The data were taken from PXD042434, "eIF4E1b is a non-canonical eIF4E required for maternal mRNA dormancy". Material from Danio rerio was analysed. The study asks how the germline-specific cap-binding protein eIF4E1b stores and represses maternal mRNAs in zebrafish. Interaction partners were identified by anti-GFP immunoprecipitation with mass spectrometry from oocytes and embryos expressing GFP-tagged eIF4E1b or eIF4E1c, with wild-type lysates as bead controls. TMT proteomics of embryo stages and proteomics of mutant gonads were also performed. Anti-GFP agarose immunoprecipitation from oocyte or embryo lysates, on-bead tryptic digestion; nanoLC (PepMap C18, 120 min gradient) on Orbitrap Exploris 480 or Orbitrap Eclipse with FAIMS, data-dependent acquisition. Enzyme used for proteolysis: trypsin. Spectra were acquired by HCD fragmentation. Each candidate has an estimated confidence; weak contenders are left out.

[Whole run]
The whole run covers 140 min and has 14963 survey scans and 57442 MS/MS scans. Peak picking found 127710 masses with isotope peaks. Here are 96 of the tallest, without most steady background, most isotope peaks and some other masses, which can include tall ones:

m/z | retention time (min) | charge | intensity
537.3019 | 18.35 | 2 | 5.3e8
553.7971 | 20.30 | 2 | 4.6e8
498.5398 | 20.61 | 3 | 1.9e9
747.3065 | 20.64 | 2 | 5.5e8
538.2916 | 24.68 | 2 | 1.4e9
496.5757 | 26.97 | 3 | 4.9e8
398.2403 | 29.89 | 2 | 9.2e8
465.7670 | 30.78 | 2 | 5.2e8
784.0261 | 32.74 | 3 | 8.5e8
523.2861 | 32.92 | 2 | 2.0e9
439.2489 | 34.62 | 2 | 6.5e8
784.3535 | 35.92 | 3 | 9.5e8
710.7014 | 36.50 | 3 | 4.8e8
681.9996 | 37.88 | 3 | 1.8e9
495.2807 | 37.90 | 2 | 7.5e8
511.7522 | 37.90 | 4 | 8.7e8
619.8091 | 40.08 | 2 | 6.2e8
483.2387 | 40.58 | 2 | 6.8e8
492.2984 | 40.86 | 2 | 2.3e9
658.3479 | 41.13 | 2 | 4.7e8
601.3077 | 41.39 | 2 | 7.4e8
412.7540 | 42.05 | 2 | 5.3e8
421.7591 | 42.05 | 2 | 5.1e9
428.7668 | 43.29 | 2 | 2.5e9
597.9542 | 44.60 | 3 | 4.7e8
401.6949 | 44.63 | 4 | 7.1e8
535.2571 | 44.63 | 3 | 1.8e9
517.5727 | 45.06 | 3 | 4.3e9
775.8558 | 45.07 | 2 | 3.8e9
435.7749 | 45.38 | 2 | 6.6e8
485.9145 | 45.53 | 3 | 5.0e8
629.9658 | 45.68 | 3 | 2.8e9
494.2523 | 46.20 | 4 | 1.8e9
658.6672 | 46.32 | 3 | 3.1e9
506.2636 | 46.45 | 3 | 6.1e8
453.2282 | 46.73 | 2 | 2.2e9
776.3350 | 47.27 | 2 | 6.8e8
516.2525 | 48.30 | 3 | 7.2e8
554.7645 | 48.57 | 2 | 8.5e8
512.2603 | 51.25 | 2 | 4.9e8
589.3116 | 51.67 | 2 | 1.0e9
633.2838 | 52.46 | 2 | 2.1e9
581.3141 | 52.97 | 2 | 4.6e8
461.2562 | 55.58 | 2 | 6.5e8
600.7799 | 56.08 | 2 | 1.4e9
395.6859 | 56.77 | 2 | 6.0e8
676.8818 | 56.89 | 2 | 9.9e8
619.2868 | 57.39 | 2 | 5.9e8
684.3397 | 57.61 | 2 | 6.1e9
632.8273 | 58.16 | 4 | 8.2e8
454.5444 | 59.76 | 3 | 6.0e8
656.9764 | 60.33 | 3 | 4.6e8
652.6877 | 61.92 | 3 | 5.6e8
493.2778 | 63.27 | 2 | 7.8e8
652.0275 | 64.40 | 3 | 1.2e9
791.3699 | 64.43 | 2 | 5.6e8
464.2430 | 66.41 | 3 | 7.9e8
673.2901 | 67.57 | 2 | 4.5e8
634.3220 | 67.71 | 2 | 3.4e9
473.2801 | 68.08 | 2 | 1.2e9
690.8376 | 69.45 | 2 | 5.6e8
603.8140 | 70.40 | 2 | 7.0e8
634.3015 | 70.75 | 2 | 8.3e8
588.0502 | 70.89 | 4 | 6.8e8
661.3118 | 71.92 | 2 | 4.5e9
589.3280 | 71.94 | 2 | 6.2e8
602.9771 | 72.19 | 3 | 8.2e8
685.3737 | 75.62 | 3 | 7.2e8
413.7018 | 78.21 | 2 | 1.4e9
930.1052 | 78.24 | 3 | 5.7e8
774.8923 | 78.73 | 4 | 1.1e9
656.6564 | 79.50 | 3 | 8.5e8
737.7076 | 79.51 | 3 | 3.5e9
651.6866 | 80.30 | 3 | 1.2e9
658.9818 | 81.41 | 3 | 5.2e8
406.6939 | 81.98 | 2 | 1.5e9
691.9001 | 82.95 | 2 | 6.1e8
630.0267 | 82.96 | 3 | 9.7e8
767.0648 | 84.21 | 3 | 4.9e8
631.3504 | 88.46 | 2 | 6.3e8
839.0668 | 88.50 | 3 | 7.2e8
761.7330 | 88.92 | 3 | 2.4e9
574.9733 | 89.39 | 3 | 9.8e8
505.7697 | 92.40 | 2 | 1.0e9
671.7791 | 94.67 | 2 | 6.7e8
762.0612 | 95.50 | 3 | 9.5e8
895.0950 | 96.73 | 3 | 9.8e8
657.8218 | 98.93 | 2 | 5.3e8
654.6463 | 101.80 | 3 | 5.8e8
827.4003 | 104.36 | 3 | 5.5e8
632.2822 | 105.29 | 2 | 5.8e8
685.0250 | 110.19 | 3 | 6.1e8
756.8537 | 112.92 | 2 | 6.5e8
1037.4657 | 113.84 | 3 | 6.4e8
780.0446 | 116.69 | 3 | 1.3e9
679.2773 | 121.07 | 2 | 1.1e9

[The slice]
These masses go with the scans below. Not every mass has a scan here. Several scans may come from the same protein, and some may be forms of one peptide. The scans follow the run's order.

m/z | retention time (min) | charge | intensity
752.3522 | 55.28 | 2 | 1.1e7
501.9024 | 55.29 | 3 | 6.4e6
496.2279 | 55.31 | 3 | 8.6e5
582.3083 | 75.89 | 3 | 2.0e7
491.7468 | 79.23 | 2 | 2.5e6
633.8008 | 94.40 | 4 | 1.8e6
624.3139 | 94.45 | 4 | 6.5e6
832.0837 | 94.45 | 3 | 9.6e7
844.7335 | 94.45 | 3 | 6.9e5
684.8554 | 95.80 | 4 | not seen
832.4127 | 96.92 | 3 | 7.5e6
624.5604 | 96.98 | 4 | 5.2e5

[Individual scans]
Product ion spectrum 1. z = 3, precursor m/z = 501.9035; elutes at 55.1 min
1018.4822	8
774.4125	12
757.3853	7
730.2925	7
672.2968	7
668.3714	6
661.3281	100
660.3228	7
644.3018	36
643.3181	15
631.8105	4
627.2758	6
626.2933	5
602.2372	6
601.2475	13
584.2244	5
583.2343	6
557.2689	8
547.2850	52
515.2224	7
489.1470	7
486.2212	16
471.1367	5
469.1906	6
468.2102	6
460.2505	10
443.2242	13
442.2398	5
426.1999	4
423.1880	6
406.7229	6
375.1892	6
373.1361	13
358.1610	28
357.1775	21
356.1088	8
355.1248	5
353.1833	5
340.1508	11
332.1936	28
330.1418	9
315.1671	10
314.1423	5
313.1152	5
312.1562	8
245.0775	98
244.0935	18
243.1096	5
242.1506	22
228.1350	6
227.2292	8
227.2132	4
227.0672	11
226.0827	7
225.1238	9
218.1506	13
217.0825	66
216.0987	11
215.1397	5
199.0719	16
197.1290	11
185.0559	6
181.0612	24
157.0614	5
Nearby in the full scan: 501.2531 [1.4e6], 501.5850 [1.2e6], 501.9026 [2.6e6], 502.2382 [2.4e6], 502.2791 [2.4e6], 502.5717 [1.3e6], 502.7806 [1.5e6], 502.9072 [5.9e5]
Likeliest peptide: DELQDEINSQNAK
Posterior probability: 0.99
Close rivals: none
From: Myosin-9a isoform X1 (myh9a, A0A8M2BD16)
What each peak is: 218.1506: y2; 332.1936: y3; 460.2505: y4; 547.2850: y5; 661.3281: y6; 774.4125: y7; 1018.4822: y9; 245.0775: b2; 358.1610: b3; 486.2212: b4; 601.2475: b5; 730.2925: b6; 315.1671: y3-NH3; 442.2398: y4-H2O; 443.2242: y4-NH3; 643.3181: y6-H2O; 644.3018: y6-NH3; 757.3853: y7-NH3; 227.0672: b2-H2O; 340.1508: b3-H2O; 468.2102: b4-H2O; 469.1906: b4-NH3; 583.2343: b5-H2O; 584.2244: b5-NH3; 217.0825: a2; 216.0987: SQ internal; 228.1350: IN internal; 242.1506: LQ internal; 243.1096: QN internal; 244.0935: QD internal; 330.1418: NSQ internal; 355.1248: QDE-H2O internal; 357.1775: LQD internal; 373.1361: QDE internal

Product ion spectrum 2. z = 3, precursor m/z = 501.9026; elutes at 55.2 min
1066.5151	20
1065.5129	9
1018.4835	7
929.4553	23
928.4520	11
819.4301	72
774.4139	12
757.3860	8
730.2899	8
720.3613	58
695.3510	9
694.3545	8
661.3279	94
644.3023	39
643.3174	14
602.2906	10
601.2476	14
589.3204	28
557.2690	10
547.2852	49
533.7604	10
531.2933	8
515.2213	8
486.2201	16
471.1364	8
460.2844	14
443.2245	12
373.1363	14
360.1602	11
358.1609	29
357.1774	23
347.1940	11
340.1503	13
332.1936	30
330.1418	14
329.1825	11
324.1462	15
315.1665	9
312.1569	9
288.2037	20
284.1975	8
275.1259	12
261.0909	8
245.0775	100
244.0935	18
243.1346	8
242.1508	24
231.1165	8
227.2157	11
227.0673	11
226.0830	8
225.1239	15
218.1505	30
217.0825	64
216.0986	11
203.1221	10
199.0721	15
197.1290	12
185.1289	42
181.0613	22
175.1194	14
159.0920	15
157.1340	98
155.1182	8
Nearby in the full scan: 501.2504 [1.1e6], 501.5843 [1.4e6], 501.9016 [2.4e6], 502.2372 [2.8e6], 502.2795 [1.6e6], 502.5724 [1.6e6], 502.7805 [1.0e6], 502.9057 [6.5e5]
Same precursor as scan 1 and at about the same time. The peaks in common include that scan's b5, b6, y2, y3, y5, y6, y7 and y9.
Likeliest peptide: DELQDEINSQNAK
Posterior probability: 0.99
Close rivals: none
From: Myosin-9a isoform X1 (myh9a, A0A8M2BD16)
What each peak is: 218.1505: y2; 332.1936: y3; 547.2852: y5; 661.3279: y6; 774.4139: y7; 1018.4835: y9; 245.0775: b2; 358.1609: b3; 486.2201: b4; 601.2476: b5; 730.2899: b6; 315.1665: y3-NH3; 443.2245: y4-NH3; 643.3174: y6-H2O; 644.3023: y6-NH3; 757.3860: y7-NH3; 227.0673: b2-H2O; 340.1503: b3-H2O; 217.0825: a2; 216.0986: SQ internal; 225.1239: EL-H2O internal; 242.1508: LQ internal; 243.1346: EL internal; 244.0935: QD internal; 330.1418: NSQ internal; 357.1774: LQD internal; 373.1363: QDE internal
Another precursor seems to contribute: IWHHSFYNELR [z=3] - 175.1194: y1; 288.2037: y2; 531.2933: y4; 694.3545: y5; 928.4520: y7; 1065.5129: y8

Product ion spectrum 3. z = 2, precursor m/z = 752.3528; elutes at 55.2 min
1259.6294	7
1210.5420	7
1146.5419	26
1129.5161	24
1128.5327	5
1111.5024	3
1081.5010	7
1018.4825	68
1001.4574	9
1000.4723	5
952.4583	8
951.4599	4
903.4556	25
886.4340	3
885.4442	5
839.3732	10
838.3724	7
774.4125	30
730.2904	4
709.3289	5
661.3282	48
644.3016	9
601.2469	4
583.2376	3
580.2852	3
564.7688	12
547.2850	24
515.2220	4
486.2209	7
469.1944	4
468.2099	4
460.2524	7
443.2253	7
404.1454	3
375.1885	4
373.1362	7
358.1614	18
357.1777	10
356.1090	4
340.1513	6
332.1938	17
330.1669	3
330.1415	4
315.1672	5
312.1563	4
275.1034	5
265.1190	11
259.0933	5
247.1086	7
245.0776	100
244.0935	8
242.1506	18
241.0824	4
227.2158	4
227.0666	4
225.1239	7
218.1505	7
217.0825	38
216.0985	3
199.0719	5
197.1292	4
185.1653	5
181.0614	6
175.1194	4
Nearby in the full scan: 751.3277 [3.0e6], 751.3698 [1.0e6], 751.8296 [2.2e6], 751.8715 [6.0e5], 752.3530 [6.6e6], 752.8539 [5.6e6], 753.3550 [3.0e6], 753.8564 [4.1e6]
Same neutral mass as scan 1, in a different charge state and at about the same time. Shared peaks include that scan's b6, y2, y3, y4, y5, y6, y7 and y9.
Likeliest peptide: DELQDEINSQNAK
Posterior probability: 0.99
Close rivals: none
From: Myosin-9a isoform X1 (myh9a, A0A8M2BD16)
What each peak is: 218.1505: y2; 332.1938: y3; 460.2524: y4; 547.2850: y5; 661.3282: y6; 774.4125: y7; 903.4556: y8; 1018.4825: y9; 1146.5419: y10; 1259.6294: y11; 245.0776: b2; 358.1614: b3; 486.2209: b4; 601.2469: b5; 730.2904: b6; 315.1672: y3-NH3; 443.2253: y4-NH3; 644.3016: y6-NH3; 885.4442: y8-H2O; 886.4340: y8-NH3; 1000.4723: y9-H2O; 1001.4574: y9-NH3; 1128.5327: y10-H2O; 1129.5161: y10-NH3; 564.7688: y10-H2O++; 227.0666: b2-H2O; 340.1513: b3-H2O; 468.2099: b4-H2O; 469.1944: b4-NH3; 583.2376: b5-H2O; 217.0825: a2; 330.1669: a3; 216.0985: SQ internal; 242.1506: LQ internal; 244.0935: QD internal; 330.1415: NSQ internal; 357.1777: LQD internal; 373.1362: QDE internal
Another precursor seems to contribute: EYEELEENYQR [z=2] - 175.1194: y1; 580.2852: y4; 709.3289: y5; 838.3724: y6; 951.4599: y7

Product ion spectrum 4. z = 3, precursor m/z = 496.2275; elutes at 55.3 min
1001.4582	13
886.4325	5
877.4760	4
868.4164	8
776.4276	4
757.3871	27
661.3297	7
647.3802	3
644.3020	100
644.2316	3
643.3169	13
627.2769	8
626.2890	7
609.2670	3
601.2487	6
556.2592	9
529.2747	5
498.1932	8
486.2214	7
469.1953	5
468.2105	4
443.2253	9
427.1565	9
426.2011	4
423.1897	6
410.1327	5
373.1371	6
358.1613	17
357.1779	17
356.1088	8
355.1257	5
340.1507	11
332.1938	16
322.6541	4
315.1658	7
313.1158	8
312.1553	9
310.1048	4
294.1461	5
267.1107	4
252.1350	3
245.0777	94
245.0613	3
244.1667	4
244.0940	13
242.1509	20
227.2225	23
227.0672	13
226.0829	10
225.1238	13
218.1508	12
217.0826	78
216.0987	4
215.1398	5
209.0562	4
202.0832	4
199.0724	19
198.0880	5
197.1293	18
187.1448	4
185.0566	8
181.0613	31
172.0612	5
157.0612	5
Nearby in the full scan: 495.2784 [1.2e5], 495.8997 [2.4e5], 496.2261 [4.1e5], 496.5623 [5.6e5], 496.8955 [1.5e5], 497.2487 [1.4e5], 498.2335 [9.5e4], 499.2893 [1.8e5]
Likeliest peptide: DELQDEIN[-17.0265]SQNAK
Posterior probability: 0.35
Close rivals: DELQDEINSQ[-17.0265]NAK, 0.35
Too few site-determining ions to place the modification firmly.
From: Myosin-9a isoform X1 (myh9a, A0A8M2BD16), if the peptide is right
What each peak is (first sequence): 218.1508: y2; 332.1938: y3; 644.3020: y6; 322.6541: y6++; 757.3871: y7; 886.4325: y8; 1001.4582: y9; 245.0777: b2; 358.1613: b3; 486.2214: b4; 601.2487: b5; 315.1658: y3-NH3; 443.2253: y4-NH3; 529.2747: y5-H2O; 626.2890: y6-H2O; 627.2769: y6-NH3; 868.4164: y8-H2O; 556.2592: y10-H2O++; 227.0672: b2-H2O; 340.1507: b3-H2O; 468.2105: b4-H2O; 469.1953: b4-NH3; 217.0826: a2; 157.0612: N[-17.0265]S-CO internal; 185.0566: N[-17.0265]S internal; 198.0880: SQ-H2O internal; 216.0987: SQ internal; 242.1509: LQ internal; 244.0940: QD internal; 313.1158: N[-17.0265]SQ internal; 355.1257: QDE-H2O internal; 357.1779: LQD internal; 373.1371: QDE internal; 426.2011: IN[-17.0265]SQ internal; 427.1565: N[-17.0265]SQN internal

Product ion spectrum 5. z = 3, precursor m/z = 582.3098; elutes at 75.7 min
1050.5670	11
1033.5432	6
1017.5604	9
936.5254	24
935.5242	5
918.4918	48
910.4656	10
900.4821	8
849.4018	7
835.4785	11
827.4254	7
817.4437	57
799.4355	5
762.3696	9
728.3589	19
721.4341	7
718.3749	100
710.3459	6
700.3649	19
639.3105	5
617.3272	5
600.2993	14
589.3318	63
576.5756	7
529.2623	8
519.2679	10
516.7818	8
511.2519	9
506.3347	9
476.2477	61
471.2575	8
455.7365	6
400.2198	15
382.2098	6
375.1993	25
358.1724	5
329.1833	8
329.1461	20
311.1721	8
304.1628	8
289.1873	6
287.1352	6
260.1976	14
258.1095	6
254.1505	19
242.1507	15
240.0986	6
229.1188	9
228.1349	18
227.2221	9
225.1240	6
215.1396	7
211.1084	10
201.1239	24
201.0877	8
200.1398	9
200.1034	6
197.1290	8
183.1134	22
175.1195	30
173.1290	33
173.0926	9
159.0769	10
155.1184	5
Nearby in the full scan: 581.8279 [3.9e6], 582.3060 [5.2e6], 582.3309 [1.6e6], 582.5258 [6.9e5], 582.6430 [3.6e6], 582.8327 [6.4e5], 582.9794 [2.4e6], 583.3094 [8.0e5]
Likeliest peptide: ASLQAEQVTVELTAER
Posterior probability: 0.99
Close rivals: none
From: Myosin-9a isoform X1 (myh9a, A0A8M2BD16)
What each peak is: 175.1195: y1; 304.1628: y2; 375.1993: y3; 476.2477: y4; 589.3318: y5; 718.3749: y6; 817.4437: y7; 918.4918: y8; 1017.5604: y9; 159.0769: b2; 400.2198: b4; 471.2575: b5; 600.2993: b6; 728.3589: b7; 827.4254: b8; 287.1352: y2-NH3; 358.1724: y3-NH3; 700.3649: y6-H2O; 799.4355: y7-H2O; 900.4821: y8-H2O; 254.1505: b3-H2O; 382.2098: b4-H2O; 710.3459: b7-H2O; 910.4656: b9-H2O; 173.0926: TA internal; 173.1290: SL-CO internal; 183.1134: SL-H2O internal; 197.1290: LT-H2O internal; 200.1034: QA internal; 200.1398: QV-CO internal; 201.0877: AE internal; 201.1239: SL internal; 211.1084: VE-H2O internal; 215.1396: LT internal; 228.1349: QV internal; 229.1188: VE internal; 240.0986: EQ-H2O internal; 242.1507: LQ internal; 258.1095: EQ internal; 311.1721: SLQ-H2O internal; 329.1461: QAE internal; 329.1833: SLQ internal

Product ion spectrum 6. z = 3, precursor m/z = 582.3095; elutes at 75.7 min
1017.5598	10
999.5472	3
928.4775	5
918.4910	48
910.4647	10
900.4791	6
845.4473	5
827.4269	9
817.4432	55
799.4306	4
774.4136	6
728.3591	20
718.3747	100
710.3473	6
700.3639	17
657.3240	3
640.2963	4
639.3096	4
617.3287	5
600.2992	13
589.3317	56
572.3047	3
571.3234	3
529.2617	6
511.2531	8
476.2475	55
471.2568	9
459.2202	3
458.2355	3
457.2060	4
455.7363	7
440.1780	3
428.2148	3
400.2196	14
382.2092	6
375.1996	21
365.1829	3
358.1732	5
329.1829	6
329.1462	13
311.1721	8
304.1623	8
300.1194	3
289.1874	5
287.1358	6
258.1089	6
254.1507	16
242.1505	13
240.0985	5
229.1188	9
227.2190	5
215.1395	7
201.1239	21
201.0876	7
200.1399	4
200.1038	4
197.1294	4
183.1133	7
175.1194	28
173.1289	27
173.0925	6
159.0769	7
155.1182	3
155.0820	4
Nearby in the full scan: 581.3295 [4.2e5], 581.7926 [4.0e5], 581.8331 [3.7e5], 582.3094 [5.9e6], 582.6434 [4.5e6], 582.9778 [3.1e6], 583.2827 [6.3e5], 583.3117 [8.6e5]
The same precursor as scan 5 and at about the same time. The peaks in common include that scan's y2, y3, y4, y5, y6, y7, y8 and y9.
Likeliest peptide: ASLQAEQVTVELTAER
Posterior probability: 0.99
Close rivals: none
From: Myosin-9a isoform X1 (myh9a, A0A8M2BD16)
What each peak is: 175.1194: y1; 304.1623: y2; 375.1996: y3; 476.2475: y4; 589.3317: y5; 718.3747: y6; 817.4432: y7; 918.4910: y8; 1017.5598: y9; 159.0769: b2; 400.2196: b4; 471.2568: b5; 600.2992: b6; 728.3591: b7; 827.4269: b8; 928.4775: b9; 287.1358: y2-NH3; 358.1732: y3-NH3; 458.2355: y4-H2O; 459.2202: y4-NH3; 571.3234: y5-H2O; 572.3047: y5-NH3; 700.3639: y6-H2O; 799.4306: y7-H2O; 900.4791: y8-H2O; 999.5472: y9-H2O; 254.1507: b3-H2O; 382.2092: b4-H2O; 710.3473: b7-H2O; 910.4647: b9-H2O; 155.0820: TA-H2O internal; 173.0925: TA internal; 173.1289: SL-CO internal; 183.1133: SL-H2O internal; 197.1294: LT-H2O internal; 200.1038: QA internal; 201.0876: AE internal; 201.1239: SL internal; 215.1395: LT internal; 229.1188: VE internal; 240.0985: EQ-H2O internal; 242.1505: LQ internal; 258.1089: EQ internal; 311.1721: SLQ-H2O internal; 329.1462: QAE internal; 329.1829: SLQ internal; 428.2148: AEQV internal; 457.2060: QAEQ internal

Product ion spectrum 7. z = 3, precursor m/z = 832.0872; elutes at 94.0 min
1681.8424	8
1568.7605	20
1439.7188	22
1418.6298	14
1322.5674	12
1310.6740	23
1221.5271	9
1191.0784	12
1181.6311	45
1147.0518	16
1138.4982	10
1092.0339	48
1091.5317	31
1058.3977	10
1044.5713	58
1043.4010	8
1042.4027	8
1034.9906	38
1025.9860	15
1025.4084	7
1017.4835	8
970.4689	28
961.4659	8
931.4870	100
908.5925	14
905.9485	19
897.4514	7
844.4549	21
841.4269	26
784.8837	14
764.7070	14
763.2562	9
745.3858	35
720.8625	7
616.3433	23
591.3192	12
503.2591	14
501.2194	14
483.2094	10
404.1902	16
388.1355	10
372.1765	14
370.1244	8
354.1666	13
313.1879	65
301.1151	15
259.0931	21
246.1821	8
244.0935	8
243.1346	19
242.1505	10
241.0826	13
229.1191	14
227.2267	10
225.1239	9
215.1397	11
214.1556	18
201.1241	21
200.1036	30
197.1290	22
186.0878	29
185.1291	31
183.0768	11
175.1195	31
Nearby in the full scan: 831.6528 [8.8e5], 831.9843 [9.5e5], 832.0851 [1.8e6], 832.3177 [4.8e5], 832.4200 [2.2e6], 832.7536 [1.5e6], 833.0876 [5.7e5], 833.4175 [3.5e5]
Likeliest peptide: IAQLEEELEEEHLSVELVNDR
Posterior probability: 0.99
Close rivals: none
From: Myosin-9a isoform X1 (myh9a, A0A8M2BD16)
What each peak is: 175.1195: y1; 404.1902: y3; 503.2591: y4; 616.3433: y5; 745.3858: y6; 844.4549: y7; 931.4870: y8; 1044.5713: y9; 1181.6311: y10; 591.3192: y10++; 1310.6740: y11; 1439.7188: y12; 1568.7605: y13; 784.8837: y13++; 1681.8424: y14; 841.4269: y14++; 905.9485: y15++; 970.4689: y16++; 1034.9906: y17++; 1091.5317: y18++; 1191.0784: y20++; 185.1291: b2; 313.1879: b3; 961.4659: y16-H2O++; 1025.9860: y17-H2O++; 1147.0518: y19-NH3++; 200.1036: AQ internal; 201.1241: LS internal; 214.1556: QL-CO internal; 215.1397: LE-CO internal; 225.1239: LE-H2O internal; 229.1191: VE internal; 241.0826: EE-H2O internal; 242.1505: QL internal; 243.1346: LE internal; 259.0931: EE internal; 354.1666: LEE-H2O internal; 370.1244: EEE-H2O internal; 372.1765: LEE internal; 388.1355: EEE internal; 501.2194: LEEE internal; 1092.0339: y18++ 13C

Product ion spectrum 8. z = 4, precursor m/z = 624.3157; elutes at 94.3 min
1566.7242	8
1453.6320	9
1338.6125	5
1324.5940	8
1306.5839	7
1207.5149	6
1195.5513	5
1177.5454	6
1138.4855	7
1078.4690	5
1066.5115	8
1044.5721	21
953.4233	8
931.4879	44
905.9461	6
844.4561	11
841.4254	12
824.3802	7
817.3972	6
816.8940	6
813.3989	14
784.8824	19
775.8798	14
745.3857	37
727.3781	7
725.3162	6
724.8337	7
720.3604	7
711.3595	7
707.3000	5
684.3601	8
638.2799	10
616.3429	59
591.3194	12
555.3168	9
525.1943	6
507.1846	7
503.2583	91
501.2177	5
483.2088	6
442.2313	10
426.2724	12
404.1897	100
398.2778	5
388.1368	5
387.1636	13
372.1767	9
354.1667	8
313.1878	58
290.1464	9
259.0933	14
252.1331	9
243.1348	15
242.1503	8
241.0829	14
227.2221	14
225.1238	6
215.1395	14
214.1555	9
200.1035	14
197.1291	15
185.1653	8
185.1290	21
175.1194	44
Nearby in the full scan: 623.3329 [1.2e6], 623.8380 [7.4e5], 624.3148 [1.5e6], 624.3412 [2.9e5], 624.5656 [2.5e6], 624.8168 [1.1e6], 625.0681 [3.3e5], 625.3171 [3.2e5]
The same neutral mass as scan 7, in a different charge state and at about the same time. Recurring here: that scan's y6, y7, y8, y9, y10++, y13++, y14++ and y15++.
Likeliest peptide: IAQLEEELEEEHLSVELVNDR
Posterior probability: 0.99
Close rivals: none
From: Myosin-9a isoform X1 (myh9a, A0A8M2BD16)
What each peak is: 175.1194: y1; 290.1464: y2; 404.1897: y3; 503.2583: y4; 252.1331: y4++; 616.3429: y5; 745.3857: y6; 844.4561: y7; 931.4879: y8; 1044.5721: y9; 591.3194: y10++; 720.3604: y12++; 784.8824: y13++; 841.4254: y14++; 905.9461: y15++; 185.1290: b2; 313.1878: b3; 426.2724: b4; 555.3168: b5; 684.3601: b6; 813.3989: b7; 387.1636: y3-NH3; 727.3781: y6-H2O; 711.3595: y12-H2O++; 775.8798: y13-H2O++; 816.8940: b14-H2O++; 398.2778: a4; 200.1035: AQ internal; 214.1555: QL-CO internal; 215.1395: LE-CO internal; 225.1238: LE-H2O internal; 241.0829: EE-H2O internal; 242.1503: QL internal; 243.1348: LE internal; 259.0933: EE internal; 354.1667: LEE-H2O internal; 372.1767: LEE internal; 388.1368: EEE internal; 442.2313: AQLE internal; 501.2177: LEEE internal; 525.1943: EEEH internal; 817.3972: b14-H2O++ 13C

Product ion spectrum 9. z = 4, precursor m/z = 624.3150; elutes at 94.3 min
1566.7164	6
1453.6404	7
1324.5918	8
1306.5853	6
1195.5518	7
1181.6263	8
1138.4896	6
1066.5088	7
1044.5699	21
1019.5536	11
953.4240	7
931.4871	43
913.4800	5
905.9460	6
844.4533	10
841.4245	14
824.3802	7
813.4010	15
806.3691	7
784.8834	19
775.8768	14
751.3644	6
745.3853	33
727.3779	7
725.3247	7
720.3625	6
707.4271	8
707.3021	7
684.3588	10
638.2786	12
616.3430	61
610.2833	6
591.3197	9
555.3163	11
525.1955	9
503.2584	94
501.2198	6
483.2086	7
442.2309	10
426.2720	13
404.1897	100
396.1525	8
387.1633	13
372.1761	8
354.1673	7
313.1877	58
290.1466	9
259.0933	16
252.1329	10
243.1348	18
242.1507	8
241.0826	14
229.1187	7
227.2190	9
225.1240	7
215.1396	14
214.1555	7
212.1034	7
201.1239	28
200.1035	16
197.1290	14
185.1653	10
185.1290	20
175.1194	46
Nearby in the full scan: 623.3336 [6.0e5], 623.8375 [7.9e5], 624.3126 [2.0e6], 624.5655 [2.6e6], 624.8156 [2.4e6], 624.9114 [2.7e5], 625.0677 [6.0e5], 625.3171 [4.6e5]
Same precursor as scan 8 and at about the same time. Recurring here: that scan's y7, y8, y9, y10++, y12++, y13++, y14++ and y15++.
Likeliest peptide: IAQLEEELEEEHLSVELVNDR
Posterior probability: 0.99
Close rivals: none
From: Myosin-9a isoform X1 (myh9a, A0A8M2BD16)
What each peak is: 175.1194: y1; 290.1466: y2; 404.1897: y3; 503.2584: y4; 252.1329: y4++; 616.3430: y5; 745.3853: y6; 844.4533: y7; 931.4871: y8; 1044.5699: y9; 1181.6263: y10; 591.3197: y10++; 720.3625: y12++; 784.8834: y13++; 841.4245: y14++; 905.9460: y15++; 185.1290: b2; 313.1877: b3; 426.2720: b4; 555.3163: b5; 684.3588: b6; 813.4010: b7; 387.1633: y3-NH3; 727.3779: y6-H2O; 913.4800: y8-H2O; 775.8768: y13-H2O++; 200.1035: AQ internal; 201.1239: LS internal; 214.1555: QL-CO internal; 215.1396: LE-CO internal; 225.1240: LE-H2O internal; 229.1187: VE internal; 241.0826: EE-H2O internal; 242.1507: QL internal; 243.1348: LE internal; 259.0933: EE internal; 354.1673: LEE-H2O internal; 372.1761: LEE internal; 396.1525: EEH internal; 442.2309: AQLE internal; 501.2198: LEEE internal; 525.1955: EEEH internal

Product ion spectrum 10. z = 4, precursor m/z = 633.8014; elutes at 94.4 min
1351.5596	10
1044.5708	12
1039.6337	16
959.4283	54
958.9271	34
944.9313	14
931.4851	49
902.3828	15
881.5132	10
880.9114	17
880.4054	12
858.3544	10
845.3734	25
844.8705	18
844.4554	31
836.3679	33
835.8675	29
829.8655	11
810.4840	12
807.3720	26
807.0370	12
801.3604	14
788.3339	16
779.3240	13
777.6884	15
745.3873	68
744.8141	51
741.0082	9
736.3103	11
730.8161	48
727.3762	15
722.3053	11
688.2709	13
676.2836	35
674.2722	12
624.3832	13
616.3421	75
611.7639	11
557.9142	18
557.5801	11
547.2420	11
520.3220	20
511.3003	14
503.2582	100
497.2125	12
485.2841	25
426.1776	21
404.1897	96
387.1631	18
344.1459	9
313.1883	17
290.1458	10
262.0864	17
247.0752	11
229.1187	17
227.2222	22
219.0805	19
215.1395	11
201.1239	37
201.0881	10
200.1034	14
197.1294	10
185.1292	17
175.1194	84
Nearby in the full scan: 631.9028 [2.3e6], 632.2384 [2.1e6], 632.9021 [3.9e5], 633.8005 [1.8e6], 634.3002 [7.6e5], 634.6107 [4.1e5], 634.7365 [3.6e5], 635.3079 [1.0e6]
Against scan 7, this peptide measures about 37.94 Da heavier. The peaks in common include that scan's y1, y3, y4, y5, y6, y7, y8 and y9.
Likeliest peptide: IAQLEEELEEEHLSVELVNDR plus a calcium ion in place of two protons (+37.947 Da), site not determined
Posterior probability: 0.90
Close rivals: none
From: Myosin-9a isoform X1 (myh9a, A0A8M2BD16)
What each peak is: 175.1194: y1; 290.1458: y2; 404.1897: y3; 503.2582: y4; 616.3421: y5; 745.3873: y6; 844.4554: y7; 931.4851: y8; 1044.5708: y9; 807.0370: y20+++; 185.1292: b2; 313.1883: b3; 722.3053: b6; 1351.5596: b11; 744.8141: b12++; 801.3604: b13++; 844.8705: b14++; 958.9271: b16++; 387.1631: y3-NH3; 727.3762: y6-H2O; 835.8675: b14-H2O++; 200.1034: AQ internal; 201.1239: LS internal; 229.1187: VE internal; 807.3720: y20+++ 13C; 836.3679: b14-H2O++ 13C; 845.3734: b14++ 13C; 959.4283: b16++ 13C

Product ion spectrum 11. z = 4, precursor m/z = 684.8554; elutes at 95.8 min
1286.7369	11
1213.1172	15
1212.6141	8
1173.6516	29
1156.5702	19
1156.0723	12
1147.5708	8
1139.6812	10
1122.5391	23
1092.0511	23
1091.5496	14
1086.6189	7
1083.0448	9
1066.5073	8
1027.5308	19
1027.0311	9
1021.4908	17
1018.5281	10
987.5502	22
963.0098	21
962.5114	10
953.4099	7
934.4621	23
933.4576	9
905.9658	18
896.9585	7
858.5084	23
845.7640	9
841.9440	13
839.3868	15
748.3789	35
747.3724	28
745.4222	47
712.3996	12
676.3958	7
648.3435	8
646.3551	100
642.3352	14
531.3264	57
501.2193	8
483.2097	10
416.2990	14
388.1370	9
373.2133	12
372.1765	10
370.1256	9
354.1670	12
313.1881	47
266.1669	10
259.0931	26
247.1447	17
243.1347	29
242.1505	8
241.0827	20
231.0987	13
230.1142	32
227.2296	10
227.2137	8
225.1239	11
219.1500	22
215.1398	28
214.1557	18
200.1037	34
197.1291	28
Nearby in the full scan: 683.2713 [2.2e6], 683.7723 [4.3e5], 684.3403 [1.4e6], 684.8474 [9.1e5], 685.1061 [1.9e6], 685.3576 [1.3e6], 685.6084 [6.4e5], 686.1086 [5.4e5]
Relative to scan 7, the neutral mass is about 242.15 Da heavier. Recurring here: that scan's b3. Shifted by that mass: that scan's y3 to 646.3551 (y5 here), y4 to 745.4222 (y6 here), y5 to 858.5084 (y7 here), y6 to 987.5502 (y8 here), y7 to 1086.6189 (y9 here).
Likeliest peptide: IAQLEEELEEEHLSVELVN[+0.9840]DRLK
Posterior probability: 0.98
Close rivals: none
From: Myosin-9a isoform X1 (myh9a, A0A8M2BD16)
What each peak is: 416.2990: y3; 531.3264: y4; 266.1669: y4++; 646.3551: y5; 745.4222: y6; 373.2133: y6++; 858.5084: y7; 987.5502: y8; 1086.6189: y9; 1173.6516: y10; 1286.7369: y11; 712.3996: y12++; 905.9658: y15++; 962.5114: y16++; 1027.0311: y17++; 1091.5496: y18++; 1156.0723: y19++; 1212.6141: y20++; 313.1881: b3; 896.9585: y15-H2O++; 1083.0448: y18-NH3++; 200.1037: AQ internal; 214.1557: QL-CO internal; 215.1398: LE-CO internal; 225.1239: LE-H2O internal; 231.0987: EE-CO internal; 241.0827: EE-H2O internal; 242.1505: QL internal; 243.1347: LE internal; 259.0931: EE internal; 354.1670: LEE-H2O internal; 370.1256: EEE-H2O internal; 372.1765: LEE internal; 388.1370: EEE internal; 501.2193: LEEE internal; 963.0098: y16++ 13C; 1027.5308: y17++ 13C; 1092.0511: y18++ 13C; 1156.5702: y19++ 13C; 1213.1172: y20++ 13C

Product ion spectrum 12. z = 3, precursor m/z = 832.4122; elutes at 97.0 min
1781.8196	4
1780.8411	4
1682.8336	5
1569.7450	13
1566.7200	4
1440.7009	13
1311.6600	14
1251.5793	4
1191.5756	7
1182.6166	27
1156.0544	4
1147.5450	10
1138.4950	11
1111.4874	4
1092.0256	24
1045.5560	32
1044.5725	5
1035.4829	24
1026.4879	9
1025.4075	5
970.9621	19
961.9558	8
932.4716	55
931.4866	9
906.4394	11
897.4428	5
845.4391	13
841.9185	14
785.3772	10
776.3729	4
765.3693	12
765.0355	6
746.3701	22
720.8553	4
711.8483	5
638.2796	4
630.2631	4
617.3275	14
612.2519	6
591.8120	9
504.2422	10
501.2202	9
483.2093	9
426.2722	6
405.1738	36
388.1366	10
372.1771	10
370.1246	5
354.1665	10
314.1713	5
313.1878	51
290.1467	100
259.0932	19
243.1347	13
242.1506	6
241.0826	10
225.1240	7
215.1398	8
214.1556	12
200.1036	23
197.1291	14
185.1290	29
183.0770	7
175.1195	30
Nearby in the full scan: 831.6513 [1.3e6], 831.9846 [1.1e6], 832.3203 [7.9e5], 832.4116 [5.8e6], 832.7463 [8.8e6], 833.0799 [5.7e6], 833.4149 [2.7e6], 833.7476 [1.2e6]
Compared with scan 7, the neutral mass is about 0.97 Da heavier. The peaks in common include scan 7's b2, b3 and y1. Shifted by that mass: scan 7's y3 to 405.1738, y4 to 504.2422, y5 to 617.3275, y6 to 746.3701, y7 to 845.4391.
Likeliest peptide: IAQLEEELEEEHLSVELVN[+0.9840]DR
Posterior probability: 0.99
Close rivals: none
From: Myosin-9a isoform X1 (myh9a, A0A8M2BD16)
What each peak is: 175.1195: y1; 290.1467: y2; 405.1738: y3; 504.2422: y4; 617.3275: y5; 746.3701: y6; 845.4391: y7; 932.4716: y8; 1045.5560: y9; 1182.6166: y10; 591.8120: y10++; 1311.6600: y11; 1440.7009: y12; 720.8553: y12++; 1569.7450: y13; 785.3772: y13++; 1682.8336: y14; 841.9185: y14++; 906.4394: y15++; 970.9621: y16++; 1035.4829: y17++; 1092.0256: y18++; 1156.0544: y19++; 1191.5756: y20++; 185.1290: b2; 313.1878: b3; 426.2722: b4; 711.8483: y12-H2O++; 776.3729: y13-H2O++; 897.4428: y15-H2O++; 961.9558: y16-H2O++; 1147.5450: y19-NH3++; 200.1036: AQ internal; 214.1556: QL-CO internal; 215.1398: LE-CO internal; 225.1240: LE-H2O internal; 241.0826: EE-H2O internal; 242.1506: QL internal; 243.1347: LE internal; 259.0932: EE internal; 354.1665: LEE-H2O internal; 370.1246: EEE-H2O internal; 372.1771: LEE internal; 388.1366: EEE internal; 501.2202: LEEE internal

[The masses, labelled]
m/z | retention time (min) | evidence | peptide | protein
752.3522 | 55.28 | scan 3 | DELQDEINSQNAK | myh9a
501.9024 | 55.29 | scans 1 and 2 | DELQDEINSQNAK | myh9a
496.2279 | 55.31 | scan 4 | DELQDEIN[-17.0265]SQNAK (only a guess) | myh9a, if the peptide is right
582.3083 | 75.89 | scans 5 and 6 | ASLQAEQVTVELTAER | myh9a
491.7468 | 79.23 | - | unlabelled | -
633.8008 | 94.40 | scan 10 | IAQLEEELEEEHLSVELVNDR with a calcium ion in place of two protons (+37.947 Da); the site is not settled | myh9a
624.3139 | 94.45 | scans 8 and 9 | IAQLEEELEEEHLSVELVNDR | myh9a
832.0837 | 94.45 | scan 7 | IAQLEEELEEEHLSVELVNDR | myh9a
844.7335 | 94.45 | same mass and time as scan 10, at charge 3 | IAQLEEELEEEHLSVELVNDR with a calcium ion in place of two protons (+37.947 Da) (unlocalised) | myh9a
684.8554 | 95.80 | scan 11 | IAQLEEELEEEHLSVELVN[+0.9840]DRLK | myh9a
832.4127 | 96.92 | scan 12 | IAQLEEELEEEHLSVELVN[+0.9840]DR | myh9a
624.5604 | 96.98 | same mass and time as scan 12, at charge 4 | IAQLEEELEEEHLSVELVN[+0.9840]DR | myh9a

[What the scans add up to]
- Scans 1, 2, 3, 5, 6, 7, 8, 9, 10, 11 and 12: 4 peptides of Myosin-9a isoform X1 (myh9a, A0A8M2BD16). These scans cover residues 1708-1720, 1735-1757 and 1759-1774 of its 1961 residues. Scan 4 may belong here too.